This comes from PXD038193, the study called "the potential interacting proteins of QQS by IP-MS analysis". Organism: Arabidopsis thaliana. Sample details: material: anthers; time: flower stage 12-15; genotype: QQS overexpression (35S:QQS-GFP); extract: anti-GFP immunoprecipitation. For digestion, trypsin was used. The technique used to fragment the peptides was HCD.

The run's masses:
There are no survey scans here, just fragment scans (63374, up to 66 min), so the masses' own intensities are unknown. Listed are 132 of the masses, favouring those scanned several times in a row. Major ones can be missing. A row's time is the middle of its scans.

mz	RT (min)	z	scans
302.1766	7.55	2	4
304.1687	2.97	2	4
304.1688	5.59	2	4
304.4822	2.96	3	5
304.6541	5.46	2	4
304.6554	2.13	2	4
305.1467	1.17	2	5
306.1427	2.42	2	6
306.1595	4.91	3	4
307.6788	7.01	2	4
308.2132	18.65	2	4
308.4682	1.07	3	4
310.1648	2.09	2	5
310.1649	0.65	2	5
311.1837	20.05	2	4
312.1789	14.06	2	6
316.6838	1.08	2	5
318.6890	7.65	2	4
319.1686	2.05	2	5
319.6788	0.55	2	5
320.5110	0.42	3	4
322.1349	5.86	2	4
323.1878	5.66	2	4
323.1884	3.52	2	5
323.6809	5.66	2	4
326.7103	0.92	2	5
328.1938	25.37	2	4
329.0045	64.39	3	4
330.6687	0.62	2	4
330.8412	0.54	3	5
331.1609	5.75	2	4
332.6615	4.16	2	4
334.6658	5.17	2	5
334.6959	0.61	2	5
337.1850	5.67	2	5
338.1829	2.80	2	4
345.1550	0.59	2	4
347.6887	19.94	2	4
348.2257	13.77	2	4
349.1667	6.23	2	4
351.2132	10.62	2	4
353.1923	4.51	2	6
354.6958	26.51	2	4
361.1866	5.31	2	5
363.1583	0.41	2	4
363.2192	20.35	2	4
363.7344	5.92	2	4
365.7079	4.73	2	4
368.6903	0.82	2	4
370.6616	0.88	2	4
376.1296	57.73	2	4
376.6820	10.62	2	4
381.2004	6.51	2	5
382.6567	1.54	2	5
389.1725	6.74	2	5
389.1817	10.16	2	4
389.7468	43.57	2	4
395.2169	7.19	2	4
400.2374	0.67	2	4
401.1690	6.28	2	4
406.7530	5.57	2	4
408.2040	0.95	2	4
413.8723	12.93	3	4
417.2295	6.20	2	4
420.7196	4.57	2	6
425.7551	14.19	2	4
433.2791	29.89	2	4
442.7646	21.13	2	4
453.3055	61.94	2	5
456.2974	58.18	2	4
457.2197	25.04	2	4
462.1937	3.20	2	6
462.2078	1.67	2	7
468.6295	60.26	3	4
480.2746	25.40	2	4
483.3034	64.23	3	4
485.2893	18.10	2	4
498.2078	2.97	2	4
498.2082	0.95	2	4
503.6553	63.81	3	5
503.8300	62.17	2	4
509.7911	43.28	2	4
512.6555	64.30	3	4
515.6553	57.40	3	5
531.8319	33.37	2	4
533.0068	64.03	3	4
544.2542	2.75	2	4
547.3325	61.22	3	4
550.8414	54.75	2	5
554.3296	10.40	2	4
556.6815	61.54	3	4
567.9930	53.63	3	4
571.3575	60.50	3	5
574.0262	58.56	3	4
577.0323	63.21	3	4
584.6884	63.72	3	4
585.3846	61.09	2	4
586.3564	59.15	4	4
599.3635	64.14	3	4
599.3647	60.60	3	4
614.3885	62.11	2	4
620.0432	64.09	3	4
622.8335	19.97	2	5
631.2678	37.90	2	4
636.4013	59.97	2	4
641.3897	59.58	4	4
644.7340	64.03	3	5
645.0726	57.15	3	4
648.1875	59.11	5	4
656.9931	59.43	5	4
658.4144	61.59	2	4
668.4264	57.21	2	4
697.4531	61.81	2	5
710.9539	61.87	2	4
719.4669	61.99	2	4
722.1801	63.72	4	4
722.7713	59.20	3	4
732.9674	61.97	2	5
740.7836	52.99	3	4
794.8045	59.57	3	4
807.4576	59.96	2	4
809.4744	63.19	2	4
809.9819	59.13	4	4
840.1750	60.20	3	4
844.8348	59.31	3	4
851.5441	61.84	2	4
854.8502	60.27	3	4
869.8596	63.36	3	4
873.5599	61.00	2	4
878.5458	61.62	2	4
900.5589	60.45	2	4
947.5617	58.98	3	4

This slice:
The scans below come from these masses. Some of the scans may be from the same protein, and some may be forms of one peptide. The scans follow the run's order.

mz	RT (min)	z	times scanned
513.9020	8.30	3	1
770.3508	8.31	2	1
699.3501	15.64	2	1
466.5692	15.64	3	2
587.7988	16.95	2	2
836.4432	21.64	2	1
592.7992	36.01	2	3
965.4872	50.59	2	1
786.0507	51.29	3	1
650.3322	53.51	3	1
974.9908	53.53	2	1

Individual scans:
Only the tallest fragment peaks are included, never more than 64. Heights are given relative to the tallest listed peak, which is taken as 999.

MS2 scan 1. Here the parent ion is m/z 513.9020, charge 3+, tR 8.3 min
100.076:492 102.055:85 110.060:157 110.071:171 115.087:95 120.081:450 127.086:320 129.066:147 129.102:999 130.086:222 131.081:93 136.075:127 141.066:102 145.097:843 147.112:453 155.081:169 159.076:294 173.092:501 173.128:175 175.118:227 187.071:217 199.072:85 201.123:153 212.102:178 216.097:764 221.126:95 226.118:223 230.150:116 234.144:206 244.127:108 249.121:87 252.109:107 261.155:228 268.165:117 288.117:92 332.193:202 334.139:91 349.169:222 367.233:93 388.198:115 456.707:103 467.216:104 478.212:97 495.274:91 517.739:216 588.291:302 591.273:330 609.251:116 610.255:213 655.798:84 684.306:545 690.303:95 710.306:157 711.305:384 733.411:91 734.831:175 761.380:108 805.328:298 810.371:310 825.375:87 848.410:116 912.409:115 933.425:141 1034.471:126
Possible peptides:
1. ATGEFTKDENDANK | 99%
Protein: Coatomer subunit beta-1 (At4g31480, Q9SV21) (or a close relative)
Identified fragments: 102.055 -> immonium E, 120.081 -> immonium F, 129.102 -> y(1)-H2O, 130.086 -> y(1)-NH3, 131.081 -> y(2) 2+, 145.097 -> a(2), 147.112 -> y(1), 155.081 -> b(2)-H2O, 173.092 -> b(2), 212.102 -> b(3)-H2O, 244.127 -> y(2)-NH3, 261.155 -> y(2), 288.117 -> int(TGE), 332.193 -> y(3), 334.139 -> int(GEF), 467.216 -> y(8) 2+, 517.739 -> y(9) 2+, 591.273 -> y(10) 2+, 655.798 -> y(11) 2+, 684.306 -> y(12) 2+, 690.303 -> y(6), 734.831 -> y(13) 2+, 805.328 -> y(7), 933.425 -> y(8), 1034.471 -> y(9)

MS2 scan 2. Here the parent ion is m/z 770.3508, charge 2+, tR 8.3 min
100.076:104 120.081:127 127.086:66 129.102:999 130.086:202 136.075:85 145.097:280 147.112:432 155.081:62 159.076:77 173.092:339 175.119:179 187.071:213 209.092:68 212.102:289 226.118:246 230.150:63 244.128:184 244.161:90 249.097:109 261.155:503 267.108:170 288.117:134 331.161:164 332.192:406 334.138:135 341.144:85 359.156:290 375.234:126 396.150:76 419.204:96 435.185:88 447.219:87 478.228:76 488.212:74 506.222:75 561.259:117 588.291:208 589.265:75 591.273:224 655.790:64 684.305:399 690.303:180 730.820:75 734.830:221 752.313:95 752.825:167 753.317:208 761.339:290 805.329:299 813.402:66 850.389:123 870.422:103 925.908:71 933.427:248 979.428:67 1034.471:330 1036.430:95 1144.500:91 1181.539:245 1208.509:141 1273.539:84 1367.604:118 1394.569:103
The same neutral mass as scan 1, in a different charge state and at about the same time. The peaks in common include scan 1's y(6), y(7), y(8), y(9), y(10) 2+, y(11) 2+, y(12) 2+ and y(13) 2+.
Possible peptides:
1. ATGEFTKDENDANK | 99%
Protein: Coatomer subunit beta-1 (At4g31480, Q9SV21) (or a close relative)
Identified fragments: 120.081 -> immonium F, 129.102 -> y(1)-H2O, 130.086 -> y(1)-NH3, 145.097 -> a(2), 147.112 -> y(1), 155.081 -> b(2)-H2O, 159.076 -> int(TG), 173.092 -> b(2), 187.071 -> int(GE), 212.102 -> b(3)-H2O, 230.150 -> int(TK), 244.128 -> y(2)-NH3, 261.155 -> y(2), 288.117 -> int(TGE), 331.161 -> a(4), 332.192 -> y(3), 334.138 -> int(GEF), 341.144 -> b(4)-H2O, 359.156 -> b(4), 435.185 -> int(TGEF), 447.219 -> y(4), 478.228 -> a(5), 488.212 -> b(5)-H2O, 506.222 -> b(5), 561.259 -> y(5), 589.265 -> b(6)-H2O, 591.273 -> y(10) 2+, 655.790 -> y(11) 2+, 684.305 -> y(12) 2+, 690.303 -> y(6), 734.830 -> y(13) 2+, 761.339 -> parent-H2O 2+, 805.329 -> y(7), 850.389 -> b(8), 933.427 -> y(8), 979.428 -> b(9), 1034.471 -> y(9), 1181.539 -> y(10), 1208.509 -> b(11), 1367.604 -> y(12)

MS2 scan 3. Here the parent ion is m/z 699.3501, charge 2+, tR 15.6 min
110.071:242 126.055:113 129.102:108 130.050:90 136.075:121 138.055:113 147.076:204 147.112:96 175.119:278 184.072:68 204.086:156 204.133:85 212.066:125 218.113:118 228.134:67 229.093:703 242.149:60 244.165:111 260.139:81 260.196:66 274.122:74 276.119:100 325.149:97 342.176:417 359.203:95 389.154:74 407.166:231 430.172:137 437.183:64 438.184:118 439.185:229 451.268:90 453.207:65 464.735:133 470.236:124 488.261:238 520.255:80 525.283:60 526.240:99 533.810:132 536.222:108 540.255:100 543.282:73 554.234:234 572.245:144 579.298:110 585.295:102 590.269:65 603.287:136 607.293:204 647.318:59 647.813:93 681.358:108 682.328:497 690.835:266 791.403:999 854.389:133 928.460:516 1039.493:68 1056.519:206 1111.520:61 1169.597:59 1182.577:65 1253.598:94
Possible peptides:
1. NNLQHPNEYIR | 99%
Protein: Coatomer subunit beta-1 (At4g31480, Q9SV21) (or a close relative)
Identified fragments: 110.071 -> immonium H, 136.075 -> immonium Y, 175.119 -> y(1), 212.066 -> b(2)-NH3, 228.134 -> int(NL), 229.093 -> b(2), 242.149 -> int(LQ), 325.149 -> b(3)-NH3, 342.176 -> b(3), 451.268 -> y(3), 453.207 -> b(4)-NH3, 464.735 -> y(7) 2+, 470.236 -> b(4), 520.255 -> y(8)-NH3 2+, 579.298 -> a(5), 590.269 -> b(5)-NH3, 603.287 -> b(10)-H2O 2+, 607.293 -> b(5), 690.835 -> parent-NH3 2+, 791.403 -> y(6), 928.460 -> y(7), 1039.493 -> y(8)-NH3, 1056.519 -> y(8), 1169.597 -> y(9)

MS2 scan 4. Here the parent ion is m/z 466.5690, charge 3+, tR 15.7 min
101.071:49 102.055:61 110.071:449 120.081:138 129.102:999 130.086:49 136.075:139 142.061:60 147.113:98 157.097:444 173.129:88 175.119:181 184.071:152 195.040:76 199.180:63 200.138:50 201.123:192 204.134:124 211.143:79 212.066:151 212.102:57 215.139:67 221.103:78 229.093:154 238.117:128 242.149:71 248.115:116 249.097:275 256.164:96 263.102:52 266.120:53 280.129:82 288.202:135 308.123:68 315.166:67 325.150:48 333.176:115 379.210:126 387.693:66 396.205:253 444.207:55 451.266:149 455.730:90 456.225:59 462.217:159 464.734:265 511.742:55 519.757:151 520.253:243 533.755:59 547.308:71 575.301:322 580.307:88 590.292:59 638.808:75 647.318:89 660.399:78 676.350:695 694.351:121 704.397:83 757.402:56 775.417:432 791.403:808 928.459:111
Same neutral mass as scan 3, in a different charge state and at about the same time. The peaks in common include scan 3's b(2), y(1), y(3), y(6), y(7) and y(7) 2+.
Possible peptides:
1. NNLQHPNEYIR | 99%
Protein: Coatomer subunit beta-1 (At4g31480, Q9SV21) (or a close relative)
Identified fragments: 101.071 -> immonium Q, 102.055 -> immonium E, 110.071 -> immonium H, 136.075 -> immonium Y, 175.119 -> y(1), 212.066 -> b(2)-NH3, 212.102 -> int(PN), 229.093 -> b(2), 242.149 -> int(LQ), 288.202 -> y(2), 325.150 -> b(3)-NH3, 379.210 -> int(LQH), 387.693 -> y(6)-NH3 2+, 396.205 -> y(6) 2+, 451.266 -> y(3), 455.730 -> y(7)-H2O 2+, 456.225 -> y(7)-NH3 2+, 464.734 -> y(7) 2+, 519.757 -> y(8)-H2O 2+, 520.253 -> y(8)-NH3 2+, 580.307 -> y(4), 694.351 -> y(5), 791.403 -> y(6), 928.459 -> y(7)

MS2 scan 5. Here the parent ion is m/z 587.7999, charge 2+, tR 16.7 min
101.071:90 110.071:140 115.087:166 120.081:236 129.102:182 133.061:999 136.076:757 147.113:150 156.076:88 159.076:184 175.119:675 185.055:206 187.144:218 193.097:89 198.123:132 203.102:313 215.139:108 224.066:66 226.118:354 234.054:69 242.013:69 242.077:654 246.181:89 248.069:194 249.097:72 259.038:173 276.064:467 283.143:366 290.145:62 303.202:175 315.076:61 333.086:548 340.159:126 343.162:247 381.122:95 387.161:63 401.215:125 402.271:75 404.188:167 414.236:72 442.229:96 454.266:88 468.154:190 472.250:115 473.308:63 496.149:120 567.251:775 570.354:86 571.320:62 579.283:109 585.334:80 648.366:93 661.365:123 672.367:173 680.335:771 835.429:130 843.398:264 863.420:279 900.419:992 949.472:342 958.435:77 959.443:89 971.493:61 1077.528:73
Possible peptides:
1. PQNYSLAPER | 90%
Protein: Coatomer subunit beta-1 (At4g31480, Q9SV21) (or a close relative)
Identified fragments: 101.071 -> immonium Q, 136.076 -> immonium Y, 175.119 -> y(1), 198.123 -> a(2), 226.118 -> b(2), 340.159 -> b(3), 401.215 -> y(3), 472.250 -> y(4), 579.283 -> parent-NH3 2+, 585.334 -> y(5), 672.367 -> y(6), 835.429 -> y(7), 949.472 -> y(8), 1077.528 -> y(9)

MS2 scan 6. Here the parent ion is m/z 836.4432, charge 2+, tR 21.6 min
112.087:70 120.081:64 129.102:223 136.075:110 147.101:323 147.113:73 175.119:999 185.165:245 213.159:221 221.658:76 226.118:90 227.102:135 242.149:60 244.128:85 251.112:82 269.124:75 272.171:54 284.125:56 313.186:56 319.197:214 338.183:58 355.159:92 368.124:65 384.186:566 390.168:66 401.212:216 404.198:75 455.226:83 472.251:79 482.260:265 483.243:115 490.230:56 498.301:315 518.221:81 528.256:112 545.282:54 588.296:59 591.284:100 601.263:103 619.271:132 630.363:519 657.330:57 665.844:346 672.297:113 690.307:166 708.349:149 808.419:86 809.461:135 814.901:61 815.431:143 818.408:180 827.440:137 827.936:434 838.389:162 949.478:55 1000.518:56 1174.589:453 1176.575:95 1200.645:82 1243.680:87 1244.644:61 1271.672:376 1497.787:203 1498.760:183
Against scan 5, this peptide measures about 497.29 Da heavier. Shared peaks include scan 5's y(1), y(3), y(4) and y(8).
Possible peptides:
1. LVERPQNYSLAPER | 99%
Protein: Coatomer subunit beta-1 (At4g31480, Q9SV21) (or a close relative)
Identified fragments: 112.087 -> immonium R-NH3, 136.075 -> immonium Y, 175.119 -> y(1), 185.165 -> a(2), 213.159 -> b(2), 226.118 -> int(PQ), 227.102 -> int(PE), 384.186 -> y(3)-NH3, 401.212 -> y(3), 455.226 -> y(4)-NH3, 472.251 -> y(4), 498.301 -> b(4), 657.330 -> y(11)-NH3 2+, 665.844 -> y(11) 2+, 818.408 -> y(7)-NH3, 827.440 -> parent-H2O 2+, 827.936 -> parent-NH3 2+, 949.478 -> y(8), 1000.518 -> b(8), 1174.589 -> y(10), 1200.645 -> b(10), 1243.680 -> a(11), 1271.672 -> b(11), 1497.787 -> b(13)

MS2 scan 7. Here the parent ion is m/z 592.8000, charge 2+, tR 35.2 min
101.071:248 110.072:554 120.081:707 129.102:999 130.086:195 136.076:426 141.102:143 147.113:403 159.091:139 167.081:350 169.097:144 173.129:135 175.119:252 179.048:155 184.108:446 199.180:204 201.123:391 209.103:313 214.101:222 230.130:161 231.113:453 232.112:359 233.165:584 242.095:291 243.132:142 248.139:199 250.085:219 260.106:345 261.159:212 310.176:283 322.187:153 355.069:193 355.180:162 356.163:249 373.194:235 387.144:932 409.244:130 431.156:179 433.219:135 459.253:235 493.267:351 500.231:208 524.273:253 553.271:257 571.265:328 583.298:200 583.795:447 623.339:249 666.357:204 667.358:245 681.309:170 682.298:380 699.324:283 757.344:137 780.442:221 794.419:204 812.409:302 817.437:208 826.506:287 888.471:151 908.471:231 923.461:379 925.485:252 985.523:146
Possible peptides:
1. QMLIQAIHAC[+57.0215] | 99%
Protein: Coatomer subunit beta-1 (At4g31480, Q9SV21) (or a close relative)
Identified fragments: 101.071 -> a(1), 110.072 -> immonium H, 179.048 -> y(1), 232.112 -> a(2), 242.095 -> b(2)-H2O, 250.085 -> y(2), 260.106 -> b(2), 322.187 -> int(AIH), 355.180 -> b(3)-H2O, 356.163 -> b(3)-NH3, 373.194 -> b(3), 387.144 -> y(3), 459.253 -> b(8)-H2O 2+, 500.231 -> y(4), 571.265 -> y(5), 583.795 -> parent-H2O 2+, 667.358 -> b(6)-H2O, 682.298 -> y(6)-NH3, 699.324 -> y(6), 780.442 -> b(7)-H2O, 812.409 -> y(7), 908.471 -> y(8)-NH3, 925.485 -> y(8)

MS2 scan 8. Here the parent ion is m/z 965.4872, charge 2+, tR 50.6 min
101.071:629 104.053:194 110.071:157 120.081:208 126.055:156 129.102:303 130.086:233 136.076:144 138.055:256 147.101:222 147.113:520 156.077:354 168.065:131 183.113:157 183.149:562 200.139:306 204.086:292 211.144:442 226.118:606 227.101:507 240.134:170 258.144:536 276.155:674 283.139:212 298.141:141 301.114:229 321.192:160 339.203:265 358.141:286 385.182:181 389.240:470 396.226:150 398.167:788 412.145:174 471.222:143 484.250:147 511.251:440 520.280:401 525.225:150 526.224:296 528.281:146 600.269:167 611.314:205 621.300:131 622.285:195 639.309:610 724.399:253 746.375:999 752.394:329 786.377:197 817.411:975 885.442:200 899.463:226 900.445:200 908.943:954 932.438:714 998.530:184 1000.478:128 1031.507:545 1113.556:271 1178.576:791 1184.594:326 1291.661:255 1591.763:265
Possible peptides:
1. LPQGDQLFVDAPEMIEK | 99%
Protein: Coatomer subunit beta-1 (At4g31480, Q9SV21)
Identified fragments: 101.071 -> immonium Q, 104.053 -> immonium M, 120.081 -> immonium F, 129.102 -> y(1)-H2O, 130.086 -> y(1)-NH3, 147.113 -> y(1), 183.149 -> a(2), 211.144 -> b(2), 226.118 -> int(PQ), 227.101 -> int(PE), 258.144 -> y(2)-H2O, 276.155 -> y(2), 283.139 -> int(PQG), 298.141 -> int(APE), 301.114 -> int(QGD), 321.192 -> b(3)-H2O, 339.203 -> b(3), 358.141 -> int(PEM), 389.240 -> y(3), 396.226 -> b(4), 398.167 -> int(PQGD), 511.251 -> b(5), 520.280 -> y(4), 526.224 -> int(PQGDQ), 600.269 -> int(PEMIE), 611.314 -> a(6), 621.300 -> b(6)-H2O, 622.285 -> b(6)-NH3, 639.309 -> b(6), 724.399 -> a(7), 746.375 -> y(6), 752.394 -> b(7), 817.411 -> y(7), 899.463 -> b(8), 908.943 -> y(16) 2+, 932.438 -> y(8), 998.530 -> b(9), 1031.507 -> y(9), 1113.556 -> b(10), 1178.576 -> y(10), 1184.594 -> b(11), 1291.661 -> y(11), 1591.763 -> y(14)

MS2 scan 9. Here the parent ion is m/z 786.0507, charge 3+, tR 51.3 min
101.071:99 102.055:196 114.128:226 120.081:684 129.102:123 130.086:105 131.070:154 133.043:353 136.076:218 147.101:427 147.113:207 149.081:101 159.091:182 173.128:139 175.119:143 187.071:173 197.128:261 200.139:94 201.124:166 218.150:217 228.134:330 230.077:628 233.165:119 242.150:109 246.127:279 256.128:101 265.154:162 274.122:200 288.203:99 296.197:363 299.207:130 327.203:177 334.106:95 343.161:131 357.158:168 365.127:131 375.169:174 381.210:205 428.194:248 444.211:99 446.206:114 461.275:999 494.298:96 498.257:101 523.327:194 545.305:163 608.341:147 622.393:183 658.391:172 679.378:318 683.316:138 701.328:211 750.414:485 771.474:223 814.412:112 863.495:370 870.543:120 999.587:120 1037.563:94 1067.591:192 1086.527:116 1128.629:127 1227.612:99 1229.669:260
Possible peptides:
1. C[+57.0215]LTAPSAIEGEC[+57.0215]GFLAANLYAK | 99%
Protein: Coatomer subunit beta-1 (At4g31480, Q9SV21)
Identified fragments: 102.055 -> immonium E, 120.081 -> immonium F, 129.102 -> y(1)-H2O, 130.086 -> y(1)-NH3, 133.043 -> a(1), 136.076 -> immonium Y, 147.113 -> y(1), 187.071 -> int(EG), 200.139 -> y(2)-H2O, 201.124 -> y(2)-NH3, 218.150 -> y(2), 228.134 -> int(NL), 246.127 -> a(2), 256.128 -> int(APS), 274.122 -> b(2), 357.158 -> b(3)-H2O, 365.127 -> int(C[+57.0215]GF), 375.169 -> b(3), 381.210 -> y(3), 428.194 -> b(4)-H2O, 446.206 -> b(4), 494.298 -> y(4), 498.257 -> int(PSAIE), 608.341 -> y(5), 679.378 -> y(6), 683.316 -> b(7)-H2O, 701.328 -> b(7), 750.414 -> y(7), 814.412 -> b(8), 863.495 -> y(8), 1067.591 -> y(10), 1227.612 -> y(11)

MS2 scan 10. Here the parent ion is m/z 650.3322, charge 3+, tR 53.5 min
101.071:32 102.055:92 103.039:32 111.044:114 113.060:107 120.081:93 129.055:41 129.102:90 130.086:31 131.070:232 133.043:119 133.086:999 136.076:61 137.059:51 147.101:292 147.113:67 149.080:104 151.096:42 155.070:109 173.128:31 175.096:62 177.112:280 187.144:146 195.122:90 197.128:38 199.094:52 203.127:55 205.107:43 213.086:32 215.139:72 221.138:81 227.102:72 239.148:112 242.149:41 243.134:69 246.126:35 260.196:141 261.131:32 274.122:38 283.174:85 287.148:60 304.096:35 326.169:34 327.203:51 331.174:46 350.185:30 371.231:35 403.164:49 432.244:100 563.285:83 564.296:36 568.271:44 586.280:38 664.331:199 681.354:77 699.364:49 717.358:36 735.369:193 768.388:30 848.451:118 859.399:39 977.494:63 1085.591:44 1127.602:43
Possible peptides:
1. ETLQNLC[+57.0215]LELATMGDLK | 99%
Protein: Coatomer subunit beta-1 (At4g31480, Q9SV21) (or a close relative)
Identified fragments: 101.071 -> immonium Q, 102.055 -> a(1), 129.102 -> y(1)-H2O, 130.086 -> y(1)-NH3, 133.043 -> immonium C(cam), 147.113 -> y(1), 213.086 -> b(2)-H2O, 260.196 -> y(2), 304.096 -> int(MGD), 326.169 -> b(3)-H2O, 403.164 -> int(C[+57.0215]LE), 432.244 -> y(4), 563.285 -> y(5), 568.271 -> b(5)-H2O, 586.280 -> b(5), 664.331 -> y(6), 681.354 -> b(6)-H2O, 699.364 -> b(6), 717.358 -> y(7)-H2O, 735.369 -> y(7), 848.451 -> y(8), 859.399 -> b(7), 977.494 -> y(9)

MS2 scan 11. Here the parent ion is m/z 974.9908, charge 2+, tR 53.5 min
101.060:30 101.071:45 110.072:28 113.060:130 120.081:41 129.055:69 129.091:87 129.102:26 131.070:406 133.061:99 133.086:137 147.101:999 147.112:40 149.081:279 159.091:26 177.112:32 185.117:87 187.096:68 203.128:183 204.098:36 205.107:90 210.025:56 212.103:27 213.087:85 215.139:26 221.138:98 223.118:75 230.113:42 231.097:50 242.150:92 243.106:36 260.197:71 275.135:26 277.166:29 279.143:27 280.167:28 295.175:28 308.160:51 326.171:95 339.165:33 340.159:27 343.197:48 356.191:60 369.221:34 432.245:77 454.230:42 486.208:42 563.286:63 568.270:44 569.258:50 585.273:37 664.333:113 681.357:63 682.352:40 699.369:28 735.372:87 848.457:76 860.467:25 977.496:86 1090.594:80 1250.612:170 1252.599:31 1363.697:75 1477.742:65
Same neutral mass as scan 10, in a different charge state and at about the same time. Shared peaks include that scan's y(1), y(2), y(4), y(5), y(6), y(7), y(8) and y(9).
Possible peptides:
1. ETLQNLC[+57.0215]LELATMGDLK | 99%
Protein: Coatomer subunit beta-1 (At4g31480, Q9SV21) (or a close relative)
Identified fragments: 101.071 -> immonium Q, 129.102 -> y(1)-H2O, 147.112 -> y(1), 213.087 -> b(2)-H2O, 231.097 -> b(2), 260.197 -> y(2), 326.171 -> b(3)-H2O, 343.197 -> int(TLQ), 356.191 -> int(LQN), 432.245 -> y(4), 454.230 -> b(4)-H2O, 563.286 -> y(5), 568.270 -> b(5)-H2O, 569.258 -> b(5)-NH3, 664.333 -> y(6), 681.357 -> b(6)-H2O, 682.352 -> y(12) 2+, 699.369 -> b(6), 735.372 -> y(7), 848.457 -> y(8), 977.496 -> y(9), 1250.612 -> y(11), 1363.697 -> y(12), 1477.742 -> y(13)

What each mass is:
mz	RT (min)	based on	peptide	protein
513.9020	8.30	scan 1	ATGEFTKDENDANK	At4g31480 (or a close relative)
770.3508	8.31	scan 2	ATGEFTKDENDANK	At4g31480 (or a close relative)
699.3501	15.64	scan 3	NNLQHPNEYIR	At4g31480 (or a close relative)
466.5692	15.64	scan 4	NNLQHPNEYIR	At4g31480 (or a close relative)
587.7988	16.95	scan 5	PQNYSLAPER	At4g31480 (or a close relative)
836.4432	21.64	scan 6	LVERPQNYSLAPER	At4g31480 (or a close relative)
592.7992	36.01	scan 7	QMLIQAIHAC[+57.0215]	At4g31480 (or a close relative)
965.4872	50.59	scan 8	LPQGDQLFVDAPEMIEK	At4g31480
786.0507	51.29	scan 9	C[+57.0215]LTAPSAIEGEC[+57.0215]GFLAANLYAK	At4g31480
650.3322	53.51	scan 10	ETLQNLC[+57.0215]LELATMGDLK	At4g31480 (or a close relative)
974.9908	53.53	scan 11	ETLQNLC[+57.0215]LELATMGDLK	At4g31480 (or a close relative)

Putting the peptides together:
- Scans 1, 2, 3, 4, 5, 6, 7, 8, 9, 10 and 11: 8 peptides of Coatomer subunit beta-1 (At4g31480, Q9SV21). These scans cover residues 103-113, 161-177, 376-385, 700-713, 752-782 and 877-898 of its 948 residues. 6 of the peptides could also come from a close relative.